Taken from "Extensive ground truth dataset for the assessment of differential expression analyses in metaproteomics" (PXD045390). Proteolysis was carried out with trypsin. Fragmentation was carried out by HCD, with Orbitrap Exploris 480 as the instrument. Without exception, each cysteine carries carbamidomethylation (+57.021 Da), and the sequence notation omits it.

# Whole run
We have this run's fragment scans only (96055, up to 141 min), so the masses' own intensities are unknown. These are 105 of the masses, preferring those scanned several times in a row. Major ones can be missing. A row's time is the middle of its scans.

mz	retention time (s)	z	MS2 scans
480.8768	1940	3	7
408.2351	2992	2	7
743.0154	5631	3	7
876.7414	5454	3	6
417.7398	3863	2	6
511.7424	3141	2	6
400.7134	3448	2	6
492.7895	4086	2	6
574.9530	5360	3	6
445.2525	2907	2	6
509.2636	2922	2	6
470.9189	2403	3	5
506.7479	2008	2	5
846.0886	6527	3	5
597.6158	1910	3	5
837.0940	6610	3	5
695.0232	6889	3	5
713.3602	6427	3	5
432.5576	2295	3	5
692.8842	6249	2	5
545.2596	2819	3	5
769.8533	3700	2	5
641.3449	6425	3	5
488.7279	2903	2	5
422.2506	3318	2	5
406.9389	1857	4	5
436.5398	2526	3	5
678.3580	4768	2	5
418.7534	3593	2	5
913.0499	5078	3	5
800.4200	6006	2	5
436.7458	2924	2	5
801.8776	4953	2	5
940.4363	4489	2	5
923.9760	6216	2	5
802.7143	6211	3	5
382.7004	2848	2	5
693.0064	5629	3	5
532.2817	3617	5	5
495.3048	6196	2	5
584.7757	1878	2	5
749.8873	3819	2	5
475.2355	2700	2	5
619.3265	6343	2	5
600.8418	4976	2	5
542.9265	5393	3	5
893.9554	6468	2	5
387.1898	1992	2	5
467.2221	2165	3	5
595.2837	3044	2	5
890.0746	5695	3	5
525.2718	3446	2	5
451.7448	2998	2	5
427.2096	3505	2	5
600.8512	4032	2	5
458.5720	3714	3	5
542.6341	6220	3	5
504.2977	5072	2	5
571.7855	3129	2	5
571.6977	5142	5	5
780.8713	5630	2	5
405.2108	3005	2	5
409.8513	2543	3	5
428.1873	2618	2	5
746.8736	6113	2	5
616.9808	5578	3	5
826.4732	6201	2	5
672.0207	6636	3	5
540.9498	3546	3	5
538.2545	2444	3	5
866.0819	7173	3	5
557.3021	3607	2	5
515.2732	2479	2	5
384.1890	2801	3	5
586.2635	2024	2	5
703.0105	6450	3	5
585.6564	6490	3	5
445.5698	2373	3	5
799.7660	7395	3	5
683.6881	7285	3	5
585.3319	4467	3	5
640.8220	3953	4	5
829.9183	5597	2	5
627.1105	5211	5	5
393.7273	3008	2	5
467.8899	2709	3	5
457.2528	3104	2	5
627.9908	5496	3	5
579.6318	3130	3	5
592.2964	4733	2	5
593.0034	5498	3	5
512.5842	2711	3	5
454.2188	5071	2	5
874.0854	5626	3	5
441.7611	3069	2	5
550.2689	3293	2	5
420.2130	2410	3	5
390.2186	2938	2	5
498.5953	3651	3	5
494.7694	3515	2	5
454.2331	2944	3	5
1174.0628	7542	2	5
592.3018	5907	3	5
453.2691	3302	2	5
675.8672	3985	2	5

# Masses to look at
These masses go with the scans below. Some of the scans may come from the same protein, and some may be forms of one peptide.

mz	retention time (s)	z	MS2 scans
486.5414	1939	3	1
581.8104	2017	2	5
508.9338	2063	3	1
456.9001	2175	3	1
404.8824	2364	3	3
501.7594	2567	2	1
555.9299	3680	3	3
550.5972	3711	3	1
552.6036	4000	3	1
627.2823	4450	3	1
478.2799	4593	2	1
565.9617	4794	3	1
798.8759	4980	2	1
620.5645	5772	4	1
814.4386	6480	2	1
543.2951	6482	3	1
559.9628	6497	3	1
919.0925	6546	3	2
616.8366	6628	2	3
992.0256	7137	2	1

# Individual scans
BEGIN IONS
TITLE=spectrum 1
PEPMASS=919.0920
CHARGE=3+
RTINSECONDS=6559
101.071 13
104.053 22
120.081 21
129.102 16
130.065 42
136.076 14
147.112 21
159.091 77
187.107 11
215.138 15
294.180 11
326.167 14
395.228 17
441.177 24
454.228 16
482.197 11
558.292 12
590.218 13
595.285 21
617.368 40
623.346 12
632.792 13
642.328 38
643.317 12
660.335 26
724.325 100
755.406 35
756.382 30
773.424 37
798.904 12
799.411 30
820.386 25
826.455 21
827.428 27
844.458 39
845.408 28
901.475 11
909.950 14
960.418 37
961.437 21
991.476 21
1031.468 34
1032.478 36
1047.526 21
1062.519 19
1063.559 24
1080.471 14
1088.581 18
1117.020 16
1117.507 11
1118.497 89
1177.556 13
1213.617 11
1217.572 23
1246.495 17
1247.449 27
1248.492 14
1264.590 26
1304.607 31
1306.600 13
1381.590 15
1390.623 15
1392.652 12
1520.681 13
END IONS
Ions assigned: none
Interpretation: not identified

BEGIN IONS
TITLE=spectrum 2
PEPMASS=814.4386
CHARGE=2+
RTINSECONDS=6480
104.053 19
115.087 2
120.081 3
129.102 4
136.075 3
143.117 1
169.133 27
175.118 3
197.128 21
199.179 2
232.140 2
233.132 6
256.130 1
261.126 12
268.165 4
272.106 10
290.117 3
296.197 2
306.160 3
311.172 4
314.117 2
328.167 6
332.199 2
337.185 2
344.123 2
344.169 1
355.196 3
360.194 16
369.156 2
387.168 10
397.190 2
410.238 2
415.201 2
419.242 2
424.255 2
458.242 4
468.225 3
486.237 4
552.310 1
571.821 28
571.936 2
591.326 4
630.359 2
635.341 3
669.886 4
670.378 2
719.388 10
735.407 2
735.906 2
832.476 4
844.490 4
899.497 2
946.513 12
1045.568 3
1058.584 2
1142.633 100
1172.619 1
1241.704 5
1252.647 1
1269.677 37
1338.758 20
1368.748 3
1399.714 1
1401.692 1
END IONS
Ions assigned:
175.118: y1
306.160: y2
419.242: y3
591.326: y5
719.388: y6
832.476: y7
946.513: y8
1045.568: y9
1142.633: y10
571.821: y10^2+
1241.704: y11
1338.758: y12
669.886: y12^2+
735.407: y13^2+
290.117: b3
387.168: b4
486.237: b5
272.106: b3-H2O
369.156: b4-H2O
468.225: b5-H2O
458.242: a5
169.133: int PV-CO
197.128: int PV
296.197: int VPV
311.172: int PVN
328.167: int MPV
410.238: int VPVN
415.201: int SMPV
424.255: int PVNI
552.310: int PVNIQ
104.053: imm. M
735.906: y13^2+ iso1
Interpretation: ASMPVPVNIQTAIMR - near certain
From: GNAT family N-acetyltransferase (RL1976, Q1MHU1, Rhizobium johnstonii)
Probably co-isolated: M[Oxidation]IVPNDVTIAVIDGR (2+, m/z 814.94): y2 232.140, b2 261.126, b3 360.194, y6 630.359, y8 844.490, y10 1058.584, y11 1172.619, y12 1269.677, y13 1368.748

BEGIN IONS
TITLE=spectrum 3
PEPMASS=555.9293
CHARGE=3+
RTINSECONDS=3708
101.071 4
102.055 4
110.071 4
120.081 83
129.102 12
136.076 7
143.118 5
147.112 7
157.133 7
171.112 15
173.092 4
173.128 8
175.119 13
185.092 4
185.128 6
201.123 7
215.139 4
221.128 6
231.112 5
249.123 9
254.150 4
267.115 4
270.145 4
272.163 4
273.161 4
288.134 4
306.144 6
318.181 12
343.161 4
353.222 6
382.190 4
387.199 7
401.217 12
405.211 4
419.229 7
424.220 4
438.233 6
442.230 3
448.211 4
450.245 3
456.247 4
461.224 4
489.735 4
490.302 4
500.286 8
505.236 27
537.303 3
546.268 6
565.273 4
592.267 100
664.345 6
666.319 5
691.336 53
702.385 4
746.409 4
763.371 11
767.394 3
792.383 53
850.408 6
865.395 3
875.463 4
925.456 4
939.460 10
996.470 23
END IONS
Ions assigned:
175.119: y1
746.409: y6
875.463: y7
438.233: y7^2+
401.217: y3-NH3
101.071: imm. Q
102.055: imm. E
Interpretation: M[Oxidation]SDEQLAETLNDKR - toss-up; alternatively TSQM[Oxidation]HSITPTDFAGR via the M+1 peak - long shot
More than one peptide fits the precursor and some of the fragments.
From: GNAT family N-acetyltransferase (RL1976, Q1MHU1, Rhizobium johnstonii), if the peptide is right
Probably co-isolated: LGFTVSGSGER (2+, m/z 555.28): b2 171.112, b3 318.181, b4 419.229, y5 505.236, y6 592.267, y7 691.336, y8 792.383, y10 996.470

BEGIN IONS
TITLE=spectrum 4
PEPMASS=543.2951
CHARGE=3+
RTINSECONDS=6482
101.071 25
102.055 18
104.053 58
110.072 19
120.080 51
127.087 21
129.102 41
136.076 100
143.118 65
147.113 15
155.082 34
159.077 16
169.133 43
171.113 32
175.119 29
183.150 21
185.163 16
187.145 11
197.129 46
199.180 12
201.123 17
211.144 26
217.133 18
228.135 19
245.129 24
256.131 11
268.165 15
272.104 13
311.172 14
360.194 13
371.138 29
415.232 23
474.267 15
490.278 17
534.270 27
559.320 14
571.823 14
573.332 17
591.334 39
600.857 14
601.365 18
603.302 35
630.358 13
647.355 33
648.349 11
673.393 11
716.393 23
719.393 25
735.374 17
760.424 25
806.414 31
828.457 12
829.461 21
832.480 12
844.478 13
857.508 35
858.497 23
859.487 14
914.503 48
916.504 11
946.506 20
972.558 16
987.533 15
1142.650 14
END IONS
The same neutral mass as scan 2, in a different charge state and at about the same time. The peaks in common include scan 2's y1, y5, y6, y7, y8, y10 and y10^2+.
Ions assigned:
175.119: y1
490.278: y4
591.334: y5
719.393: y6
360.194: y6^2+
832.480: y7
946.506: y8
1142.650: y10
571.823: y10^2+
159.077: b2
272.104: b3-H2O
101.071: imm. Q
104.053: imm. M
Interpretation: ASMPVPVNIQTAIMR - near certain
From: GNAT family N-acetyltransferase (RL1976, Q1MHU1, Rhizobium johnstonii)

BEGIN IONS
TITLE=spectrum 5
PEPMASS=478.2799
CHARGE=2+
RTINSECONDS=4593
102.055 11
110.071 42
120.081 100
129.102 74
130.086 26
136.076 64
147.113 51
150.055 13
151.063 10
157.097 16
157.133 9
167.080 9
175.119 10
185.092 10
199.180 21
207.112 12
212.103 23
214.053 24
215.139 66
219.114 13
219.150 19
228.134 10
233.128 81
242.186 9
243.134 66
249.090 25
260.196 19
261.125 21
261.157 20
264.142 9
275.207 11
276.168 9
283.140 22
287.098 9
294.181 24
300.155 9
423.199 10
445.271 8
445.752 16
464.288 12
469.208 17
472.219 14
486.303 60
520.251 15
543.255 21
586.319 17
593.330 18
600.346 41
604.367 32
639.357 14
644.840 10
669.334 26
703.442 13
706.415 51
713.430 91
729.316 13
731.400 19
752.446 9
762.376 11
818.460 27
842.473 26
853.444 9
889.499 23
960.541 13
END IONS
Ions assigned:
175.119: y1
276.168: y2
486.303: y4
600.346: y5
713.430: y6
842.473: y7
243.134: b2
215.139: a2
102.055: imm. E
Interpretation: LELNPLTR - near certain
From: GntR family transcriptional regulator (RL4481, Q1MAS1, Rhizobium johnstonii)
Probably co-isolated: TM[Oxidation]IEGIFK (2+, m/z 477.75): y1 147.113, b2 249.090, y2 294.181, y4 464.288, y5 593.330, y6 706.415, y7 853.444

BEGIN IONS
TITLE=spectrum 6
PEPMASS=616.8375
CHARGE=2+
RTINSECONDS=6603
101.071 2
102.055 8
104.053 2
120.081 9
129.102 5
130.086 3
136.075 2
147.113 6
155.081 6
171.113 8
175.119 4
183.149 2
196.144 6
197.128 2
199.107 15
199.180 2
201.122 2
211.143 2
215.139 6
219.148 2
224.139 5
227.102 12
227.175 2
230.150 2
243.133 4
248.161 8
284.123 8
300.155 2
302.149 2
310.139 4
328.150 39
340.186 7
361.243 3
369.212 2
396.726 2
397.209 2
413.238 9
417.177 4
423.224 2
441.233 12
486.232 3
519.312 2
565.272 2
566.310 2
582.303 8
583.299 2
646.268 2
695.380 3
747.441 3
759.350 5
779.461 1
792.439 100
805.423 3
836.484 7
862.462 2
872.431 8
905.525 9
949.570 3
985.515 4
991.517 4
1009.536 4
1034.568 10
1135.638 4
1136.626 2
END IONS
Ions assigned:
175.119: y1
582.303: y4
695.380: y5
792.439: y6
396.726: y6^2+
905.525: y7
1034.568: y8
566.310: y9^2+
199.107: b2
328.150: b3
441.233: b4
565.272: y4-NH3
310.139: b3-H2O
423.224: b4-H2O
171.113: a2
300.155: a3
413.238: a4
183.149: int IP-CO
211.143: int IP
215.139: int EI-CO
227.102: int PE
243.133: int EI
340.186: int PEI
102.055: imm. E
120.081: imm. F
136.075: imm. Y
Interpretation: TPEIPLPFYR - near certain
From: GNAT family N-acetyltransferase (RL1976, Q1MHU1, Rhizobium johnstonii)

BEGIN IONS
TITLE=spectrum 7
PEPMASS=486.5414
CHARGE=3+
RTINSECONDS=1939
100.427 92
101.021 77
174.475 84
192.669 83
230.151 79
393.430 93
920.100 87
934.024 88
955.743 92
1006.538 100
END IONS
Ions assigned: none
Interpretation: unidentified

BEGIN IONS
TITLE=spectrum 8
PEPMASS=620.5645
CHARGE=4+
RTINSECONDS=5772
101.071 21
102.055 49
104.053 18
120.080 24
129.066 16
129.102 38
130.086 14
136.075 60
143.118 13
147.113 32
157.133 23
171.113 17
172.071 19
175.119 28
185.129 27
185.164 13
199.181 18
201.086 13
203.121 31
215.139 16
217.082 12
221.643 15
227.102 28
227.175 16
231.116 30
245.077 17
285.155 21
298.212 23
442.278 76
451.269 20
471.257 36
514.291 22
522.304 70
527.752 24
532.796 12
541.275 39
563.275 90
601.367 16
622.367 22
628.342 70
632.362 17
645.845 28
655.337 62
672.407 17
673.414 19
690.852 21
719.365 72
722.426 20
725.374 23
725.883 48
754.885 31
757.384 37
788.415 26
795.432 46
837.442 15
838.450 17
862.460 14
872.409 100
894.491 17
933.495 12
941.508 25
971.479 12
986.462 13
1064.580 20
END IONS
Ions assigned:
175.119: y1
442.278: y4
221.643: y4^2+
628.342: y6
757.384: y7
872.409: y8
971.479: y9
527.752: b10^2+
563.275: b11^2+
655.337: b13^2+
690.852: b14^2+
719.365: b15^2+
754.885: b16^2+
102.055: imm. E
120.080: imm. F
Interpretation: RADVDAFHAAAIAAGAVDEGEPGLR - very likely
From: VOC domain-containing protein (RL0844, Q1ML14, Rhizobium johnstonii)

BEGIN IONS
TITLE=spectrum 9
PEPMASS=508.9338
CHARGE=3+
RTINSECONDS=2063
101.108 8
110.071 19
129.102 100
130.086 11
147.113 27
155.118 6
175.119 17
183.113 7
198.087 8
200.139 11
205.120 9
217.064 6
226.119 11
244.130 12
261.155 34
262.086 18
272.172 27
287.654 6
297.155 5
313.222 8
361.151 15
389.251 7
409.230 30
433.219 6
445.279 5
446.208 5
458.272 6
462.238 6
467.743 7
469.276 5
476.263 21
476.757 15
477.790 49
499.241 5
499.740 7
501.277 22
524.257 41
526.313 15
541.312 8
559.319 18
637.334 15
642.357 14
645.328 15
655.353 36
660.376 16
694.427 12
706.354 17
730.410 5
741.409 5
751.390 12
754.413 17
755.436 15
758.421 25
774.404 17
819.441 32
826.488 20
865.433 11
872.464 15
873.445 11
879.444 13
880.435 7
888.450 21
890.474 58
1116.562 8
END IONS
Ions assigned:
175.119: y1
272.172: y2
409.230: y3
205.120: y3^2+
524.257: y4
637.334: y5
751.390: y6
865.433: y7
433.219: y7^2+
458.272: b4
559.319: b5
660.376: b6
774.404: b7
888.450: b8
501.277: b9^2+
1116.562: b10
541.312: b5-H2O
642.357: b6-H2O
110.071: imm. H
Interpretation: RVTTTTNNLDHPR - near certain
From: GNAT family N-acetyltransferase (RL1976, Q1MHU1, Rhizobium johnstonii)
Probably co-isolated: KALNM[Oxidation]AINK (2+, m/z 509.79): y1 147.113, b2 200.139, y2 261.155, b3 313.222, y4 445.279, y6 706.354, b7 758.421, y7 819.441, b8 872.464, y8 890.474

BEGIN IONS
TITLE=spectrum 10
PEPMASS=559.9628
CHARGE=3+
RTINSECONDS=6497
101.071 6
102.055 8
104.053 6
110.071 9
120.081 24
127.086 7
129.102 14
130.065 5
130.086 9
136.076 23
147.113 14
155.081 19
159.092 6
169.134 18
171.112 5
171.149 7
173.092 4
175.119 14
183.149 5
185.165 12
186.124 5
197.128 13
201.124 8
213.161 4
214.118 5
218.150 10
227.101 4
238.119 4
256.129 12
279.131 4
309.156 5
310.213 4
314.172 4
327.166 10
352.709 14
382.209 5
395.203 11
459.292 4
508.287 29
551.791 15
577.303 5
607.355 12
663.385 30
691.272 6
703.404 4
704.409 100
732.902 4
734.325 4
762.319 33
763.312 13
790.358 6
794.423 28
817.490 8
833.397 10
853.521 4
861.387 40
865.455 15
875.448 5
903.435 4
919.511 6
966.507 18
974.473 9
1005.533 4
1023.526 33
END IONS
Ions assigned:
175.119: y1
395.203: y3
508.287: y4
607.355: y5
704.409: y6
352.709: y6^2+
817.490: y7
762.319: b7
861.387: b8
974.473: b9
101.071: a2
734.325: a7
833.397: a8
169.134: int PV-CO
171.112: int AV
185.165: int VL-CO
197.128: int PV
213.161: int VL
310.213: int VLP
110.071: imm. H
120.081: imm. F
136.076: imm. Y
Interpretation: AGHFYDAVLPVLGYR - near certain
From: VOC domain-containing protein (RL0844, Q1ML14, Rhizobium johnstonii)

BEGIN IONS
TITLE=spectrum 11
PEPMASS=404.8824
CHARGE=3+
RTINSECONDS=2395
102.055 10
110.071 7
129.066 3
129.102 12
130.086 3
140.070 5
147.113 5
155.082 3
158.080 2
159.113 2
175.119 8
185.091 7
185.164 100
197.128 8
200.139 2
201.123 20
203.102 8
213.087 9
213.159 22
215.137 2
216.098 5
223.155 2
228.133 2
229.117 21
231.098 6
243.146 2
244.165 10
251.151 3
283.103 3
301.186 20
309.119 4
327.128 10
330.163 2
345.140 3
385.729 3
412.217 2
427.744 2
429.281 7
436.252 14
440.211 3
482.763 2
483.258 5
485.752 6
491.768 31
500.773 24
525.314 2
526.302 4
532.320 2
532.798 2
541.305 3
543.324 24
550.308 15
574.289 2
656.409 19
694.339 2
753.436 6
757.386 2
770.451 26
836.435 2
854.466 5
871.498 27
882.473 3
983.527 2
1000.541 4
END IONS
Ions assigned:
175.119: y1
871.498: y8
436.252: y8^2+
1000.541: y9
500.773: y9^2+
213.087: b2
229.117: y4-NH3^2+
854.466: y8-NH3
427.744: y8-NH3^2+
983.527: y9-NH3
491.768: y9-H2O^2+
185.091: a2
102.055: imm. E
Interpretation: DPEAVAREVAR - long shot
From: N-substituted formamide deformylase (nfdA, A0A3P4ASF1, Thermus thermophilus), if the peptide is right

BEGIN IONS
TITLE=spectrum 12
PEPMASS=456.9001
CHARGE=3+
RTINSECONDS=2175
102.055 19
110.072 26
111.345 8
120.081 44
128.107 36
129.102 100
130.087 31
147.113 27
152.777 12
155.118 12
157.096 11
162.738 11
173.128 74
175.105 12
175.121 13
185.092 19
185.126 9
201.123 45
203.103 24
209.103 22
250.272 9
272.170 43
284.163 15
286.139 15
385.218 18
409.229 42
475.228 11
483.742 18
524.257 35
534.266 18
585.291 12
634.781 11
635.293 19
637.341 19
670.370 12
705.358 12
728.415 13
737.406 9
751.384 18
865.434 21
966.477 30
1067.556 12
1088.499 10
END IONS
Relative to scan 9, the neutral mass is about 156.10 Da lighter. The peaks in common include scan 9's y1, y2, y3, y4, y5, y6 and y7.
Ions assigned:
175.121: y1
272.170: y2
409.229: y3
524.257: y4
637.341: y5
751.384: y6
865.434: y7
966.477: y8
483.742: y8^2+
534.266: y9^2+
201.123: b2
475.228: y8-NH3^2+
284.163: b3-H2O
173.128: a2
185.092: int TT-H2O
203.103: int TT
110.072: imm. H
Interpretation: VTTTTNNLDHPR - near certain
From: GNAT family N-acetyltransferase (RL1976, Q1MHU1, Rhizobium johnstonii)

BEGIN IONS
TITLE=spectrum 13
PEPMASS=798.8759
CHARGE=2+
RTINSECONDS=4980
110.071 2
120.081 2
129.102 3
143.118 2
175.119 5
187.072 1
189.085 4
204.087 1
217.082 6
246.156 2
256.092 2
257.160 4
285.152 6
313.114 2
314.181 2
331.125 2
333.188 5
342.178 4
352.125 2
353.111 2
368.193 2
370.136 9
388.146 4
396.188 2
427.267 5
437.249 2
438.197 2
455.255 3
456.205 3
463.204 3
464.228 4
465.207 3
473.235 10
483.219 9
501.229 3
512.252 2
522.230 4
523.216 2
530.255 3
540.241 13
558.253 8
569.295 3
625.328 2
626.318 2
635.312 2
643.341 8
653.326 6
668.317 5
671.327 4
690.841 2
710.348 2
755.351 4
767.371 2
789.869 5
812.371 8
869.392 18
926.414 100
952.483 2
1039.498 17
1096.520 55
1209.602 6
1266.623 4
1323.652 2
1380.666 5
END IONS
Ions assigned:
175.119: y1
246.156: y2
333.188: y3
464.228: y4
668.317: y6
755.351: y7
812.371: y8
869.392: y9
926.414: y10
1039.498: y11
1096.520: y12
1209.602: y13
1266.623: y14
1323.652: y15
1380.666: y16
690.841: y16^2+
217.082: b2
331.125: b4
388.146: b5
501.229: b6
558.253: b7
256.092: b3-H2O
313.114: b4-H2O
370.136: b5-H2O
483.219: b6-H2O
540.241: b7-H2O
653.326: b8-H2O
710.348: b9-H2O
767.371: b10-H2O
189.085: a2
473.235: a6
530.255: a7
789.869: precursor-H2O^2+
187.072: int EG
120.081: imm. F
Interpretation: SEGGGLGIGGGSGFMSAR - near certain
From: Protein-export membrane protein SecG (secG, Q1MGC3, Rhizobium johnstonii)

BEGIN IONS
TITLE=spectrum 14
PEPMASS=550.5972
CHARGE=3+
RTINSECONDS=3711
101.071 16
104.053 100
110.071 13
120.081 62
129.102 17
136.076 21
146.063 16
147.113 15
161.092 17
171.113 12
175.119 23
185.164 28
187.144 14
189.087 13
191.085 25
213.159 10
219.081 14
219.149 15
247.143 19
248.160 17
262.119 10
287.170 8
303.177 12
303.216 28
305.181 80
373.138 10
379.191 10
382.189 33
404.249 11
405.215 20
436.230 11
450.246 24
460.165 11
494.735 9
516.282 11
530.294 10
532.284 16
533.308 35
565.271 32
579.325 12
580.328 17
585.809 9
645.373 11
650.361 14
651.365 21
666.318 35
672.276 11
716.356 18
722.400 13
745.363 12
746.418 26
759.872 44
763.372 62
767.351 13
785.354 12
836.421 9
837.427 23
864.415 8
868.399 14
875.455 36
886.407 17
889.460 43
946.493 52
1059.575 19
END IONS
Ions assigned:
175.119: y1
303.216: y2
532.284: y4
645.373: y5
746.418: y6
875.455: y7
946.493: y8
1059.575: y9
530.294: y9^2+
716.356: y12^2+
759.872: y13^2+
219.081: b2
585.809: y10-NH3^2+
191.085: a2
373.138: int DEQ
460.165: int SDEQ
101.071: imm. Q
104.053: imm. M
Interpretation: MSDEQLAETLNDKR - near certain
From: GNAT family N-acetyltransferase (RL1976, Q1MHU1, Rhizobium johnstonii)
Probably co-isolated: TSQMHSITPTDFAGR (3+, m/z 550.26): b2 189.087, y3 303.177, y4 450.246, y5 565.271, y6 666.318, b6 672.276, y7 763.372, y8 864.415, b8 886.407

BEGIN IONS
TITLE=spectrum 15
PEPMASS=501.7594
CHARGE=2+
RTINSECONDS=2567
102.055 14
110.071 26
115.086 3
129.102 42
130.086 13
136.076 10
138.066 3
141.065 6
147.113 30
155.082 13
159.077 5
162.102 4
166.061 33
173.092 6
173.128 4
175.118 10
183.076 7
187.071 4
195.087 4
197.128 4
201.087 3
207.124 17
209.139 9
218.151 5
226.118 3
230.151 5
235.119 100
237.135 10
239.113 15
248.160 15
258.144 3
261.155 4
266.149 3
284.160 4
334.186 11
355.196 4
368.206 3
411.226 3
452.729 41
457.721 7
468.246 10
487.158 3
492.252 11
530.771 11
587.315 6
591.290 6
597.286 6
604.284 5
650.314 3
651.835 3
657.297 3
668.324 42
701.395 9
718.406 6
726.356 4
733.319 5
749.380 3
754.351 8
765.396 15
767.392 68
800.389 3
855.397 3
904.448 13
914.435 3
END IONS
Ions assigned: none
Interpretation: no confident match

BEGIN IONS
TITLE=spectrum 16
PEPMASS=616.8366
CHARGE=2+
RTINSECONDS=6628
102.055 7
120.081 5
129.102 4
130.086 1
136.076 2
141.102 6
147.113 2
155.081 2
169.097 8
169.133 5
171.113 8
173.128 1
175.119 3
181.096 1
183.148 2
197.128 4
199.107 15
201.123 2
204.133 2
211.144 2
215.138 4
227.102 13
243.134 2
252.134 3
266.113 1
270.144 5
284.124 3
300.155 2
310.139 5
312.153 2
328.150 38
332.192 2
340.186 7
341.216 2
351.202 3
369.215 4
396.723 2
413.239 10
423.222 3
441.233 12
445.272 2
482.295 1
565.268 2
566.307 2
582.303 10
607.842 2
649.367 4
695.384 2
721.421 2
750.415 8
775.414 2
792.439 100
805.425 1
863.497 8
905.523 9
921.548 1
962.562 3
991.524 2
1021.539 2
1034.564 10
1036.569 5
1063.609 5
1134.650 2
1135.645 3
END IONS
Same precursor as scan 6 and at about the same time. The peaks in common include that scan's y1, y4, y5, y6, y6^2+, y7, y8 and y9^2+.
Ions assigned:
175.119: y1
582.303: y4
695.384: y5
792.439: y6
396.723: y6^2+
905.523: y7
1034.564: y8
566.307: y9^2+
199.107: b2
328.150: b3
441.233: b4
775.414: y6-NH3
181.096: b2-H2O
310.139: b3-H2O
423.222: b4-H2O
171.113: a2
300.155: a3
413.239: a4
183.148: int IP-CO
211.144: int IP
215.138: int EI-CO
227.102: int PE
243.134: int EI
340.186: int PEI
102.055: imm. E
120.081: imm. F
136.076: imm. Y
Interpretation: TPEIPLPFYR - near certain
From: GNAT family N-acetyltransferase (RL1976, Q1MHU1, Rhizobium johnstonii)

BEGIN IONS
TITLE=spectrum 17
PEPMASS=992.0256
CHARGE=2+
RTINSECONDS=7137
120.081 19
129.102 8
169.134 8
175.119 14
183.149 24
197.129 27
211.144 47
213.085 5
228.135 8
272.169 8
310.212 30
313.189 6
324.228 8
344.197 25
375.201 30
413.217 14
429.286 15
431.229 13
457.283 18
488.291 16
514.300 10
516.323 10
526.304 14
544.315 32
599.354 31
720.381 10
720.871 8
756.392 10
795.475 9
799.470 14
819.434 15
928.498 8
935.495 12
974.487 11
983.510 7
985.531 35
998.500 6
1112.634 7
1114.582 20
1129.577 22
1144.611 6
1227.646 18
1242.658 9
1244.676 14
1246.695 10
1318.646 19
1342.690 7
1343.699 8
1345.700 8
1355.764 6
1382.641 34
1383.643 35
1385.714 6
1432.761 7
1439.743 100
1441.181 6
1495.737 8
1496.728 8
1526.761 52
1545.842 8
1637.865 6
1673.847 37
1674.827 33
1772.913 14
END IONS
Ions assigned:
175.119: y1
599.354: y5
799.470: y7
928.498: y8
985.531: y9
1114.582: y10
1227.646: y11
1342.690: y12
1439.743: y13
720.381: y13^2+
1526.761: y14
1673.847: y15
1772.913: y16
935.495: y17^2+
211.144: b2
310.212: b3
457.283: b4
544.315: b5
756.392: b7
998.500: b9
526.304: b5-H2O
183.149: a2
429.286: a4
516.323: a5
983.510: precursor-NH3^2+
169.134: int PV-CO
197.129: int PV
213.085: int PD
344.197: int PVF
431.229: int PVFS
120.081: imm. F
1343.699: y12 iso1
Interpretation: LPVFSPDLEGESLPEVVR - near certain
From: FMN reductase family protein (RL2974, Q1MF11, Rhizobium johnstonii)

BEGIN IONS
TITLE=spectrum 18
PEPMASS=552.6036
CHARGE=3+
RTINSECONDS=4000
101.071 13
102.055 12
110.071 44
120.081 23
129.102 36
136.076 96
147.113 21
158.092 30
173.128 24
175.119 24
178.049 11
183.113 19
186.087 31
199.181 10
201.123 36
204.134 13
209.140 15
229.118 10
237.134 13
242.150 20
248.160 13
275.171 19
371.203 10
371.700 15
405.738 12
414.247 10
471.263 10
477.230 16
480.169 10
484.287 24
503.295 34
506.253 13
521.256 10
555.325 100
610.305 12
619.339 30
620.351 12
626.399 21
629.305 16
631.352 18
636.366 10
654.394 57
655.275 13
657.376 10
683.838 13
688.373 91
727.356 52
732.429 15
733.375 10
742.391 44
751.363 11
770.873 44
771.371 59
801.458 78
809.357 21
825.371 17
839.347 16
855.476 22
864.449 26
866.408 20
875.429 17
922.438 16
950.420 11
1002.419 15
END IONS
Ions assigned: none
Interpretation: unassigned
Part of the spectrum fits: NAAKPM[Oxidation]IIIGQGALSR (3+, m/z 552.65): y1 175.119, b2 186.087, y5 503.295, b6 629.305, y6 631.352, y7 688.373, b7 742.391, y8 801.458, b8 855.476

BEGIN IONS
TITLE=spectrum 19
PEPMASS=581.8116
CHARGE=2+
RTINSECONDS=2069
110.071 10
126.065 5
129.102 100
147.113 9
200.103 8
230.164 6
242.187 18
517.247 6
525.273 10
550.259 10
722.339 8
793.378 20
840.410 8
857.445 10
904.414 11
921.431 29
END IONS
Ions assigned: none
Interpretation: no reliable match

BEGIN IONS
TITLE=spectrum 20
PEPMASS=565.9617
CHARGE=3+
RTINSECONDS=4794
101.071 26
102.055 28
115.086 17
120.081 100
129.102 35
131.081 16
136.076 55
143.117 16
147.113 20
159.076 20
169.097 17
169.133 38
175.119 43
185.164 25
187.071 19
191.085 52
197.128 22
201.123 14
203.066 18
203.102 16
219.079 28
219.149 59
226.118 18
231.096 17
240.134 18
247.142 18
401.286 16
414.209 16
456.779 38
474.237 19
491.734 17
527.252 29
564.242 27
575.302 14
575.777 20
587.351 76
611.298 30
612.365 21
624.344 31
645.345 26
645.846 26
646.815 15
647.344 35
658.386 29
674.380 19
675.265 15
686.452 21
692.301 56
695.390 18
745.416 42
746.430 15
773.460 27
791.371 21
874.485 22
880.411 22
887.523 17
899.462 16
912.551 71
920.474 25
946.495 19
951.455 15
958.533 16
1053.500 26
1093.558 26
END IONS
Ions assigned:
175.119: y1
401.286: y3
587.351: y5
658.386: y6
745.416: y7
958.533: y10
203.066: b2
880.411: b9
951.455: b10
791.371: b8-H2O
102.055: imm. E
Interpretation: SDIGDHLAAASAGEIIR - near certain
From: tRNA modification GTPase MnmE (mnmE, Q1MA18, Rhizobium johnstonii)
Probably co-isolated: RGAEPLAQSLVALDEK (3+, m/z 566.31): y1 147.113, b4 414.209, y5 575.302, b6 624.344, y8 874.485

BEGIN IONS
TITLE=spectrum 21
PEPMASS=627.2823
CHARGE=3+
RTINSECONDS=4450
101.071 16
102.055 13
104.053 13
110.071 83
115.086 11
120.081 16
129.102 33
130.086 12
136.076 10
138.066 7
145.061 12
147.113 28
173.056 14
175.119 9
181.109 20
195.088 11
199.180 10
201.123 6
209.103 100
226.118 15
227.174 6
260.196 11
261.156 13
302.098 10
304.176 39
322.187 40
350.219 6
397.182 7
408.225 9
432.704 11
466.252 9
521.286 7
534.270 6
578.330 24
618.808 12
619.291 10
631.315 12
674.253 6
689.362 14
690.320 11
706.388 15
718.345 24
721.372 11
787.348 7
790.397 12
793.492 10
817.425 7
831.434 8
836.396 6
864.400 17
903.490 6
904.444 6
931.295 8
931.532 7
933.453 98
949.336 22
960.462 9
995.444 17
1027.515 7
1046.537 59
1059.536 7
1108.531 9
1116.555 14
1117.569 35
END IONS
Ions assigned: none
Interpretation: unassigned
Part of the spectrum fits: HALPDMQAMLK (2+, m/z 627.82): y1 147.113, b2 209.103, y2 260.196, b3 322.187, b5 534.270, y6 721.372, y7 836.396, b8 864.400, y8 933.453, b9 995.444, y9 1046.537, b10 1108.531, y10 1117.569

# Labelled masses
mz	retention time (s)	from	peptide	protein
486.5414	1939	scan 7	no label	-
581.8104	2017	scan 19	no label	-
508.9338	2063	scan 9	RVTTTTNNLDHPR	GNAT family N-acetyltransferase (Q1MHU1)
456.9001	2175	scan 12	VTTTTNNLDHPR	GNAT family N-acetyltransferase (Q1MHU1)
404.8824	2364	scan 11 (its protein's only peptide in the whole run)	DPEAVAREVAR (only a guess)	nfdA, if the peptide is right (rests on one peptide)
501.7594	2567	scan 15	no label	-
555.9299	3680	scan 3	M[Oxidation]SDEQLAETLNDKR (uncertain)	GNAT family N-acetyltransferase (Q1MHU1), if the peptide is right
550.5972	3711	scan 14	MSDEQLAETLNDKR	GNAT family N-acetyltransferase (Q1MHU1)
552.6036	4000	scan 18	no label	-
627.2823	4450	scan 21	no label	-
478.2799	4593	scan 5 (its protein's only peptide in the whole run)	LELNPLTR	GntR family transcriptional regulator (Q1MAS1) (rests on one peptide)
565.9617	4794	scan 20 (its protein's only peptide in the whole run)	SDIGDHLAAASAGEIIR	mnmE (rests on one peptide)
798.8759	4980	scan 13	SEGGGLGIGGGSGFMSAR	secG
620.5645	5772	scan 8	RADVDAFHAAAIAAGAVDEGEPGLR	VOC domain-containing protein (Q1ML14)
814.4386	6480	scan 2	ASMPVPVNIQTAIMR	GNAT family N-acetyltransferase (Q1MHU1)
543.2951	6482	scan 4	ASMPVPVNIQTAIMR	GNAT family N-acetyltransferase (Q1MHU1)
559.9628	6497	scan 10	AGHFYDAVLPVLGYR	VOC domain-containing protein (Q1ML14)
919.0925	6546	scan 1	no label	-
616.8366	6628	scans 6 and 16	TPEIPLPFYR	GNAT family N-acetyltransferase (Q1MHU1)
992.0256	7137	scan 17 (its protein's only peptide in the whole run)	LPVFSPDLEGESLPEVVR	FMN reductase family protein (Q1MF11) (rests on one peptide)

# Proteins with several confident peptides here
- Scans 2, 4, 6, 9, 12, 14 and 16: 5 peptides of GNAT family N-acetyltransferase (RL1976, Q1MHU1, Rhizobium johnstonii). These scans cover residues 23-47, 65-78 and 139-151 of its 186 residues. Scan 3 may belong here too.
- Scans 8 and 10: 2 peptides of VOC domain-containing protein (RL0844, Q1ML14, Rhizobium johnstonii). These scans cover residues 15-29 and 76-100 of its 127 residues.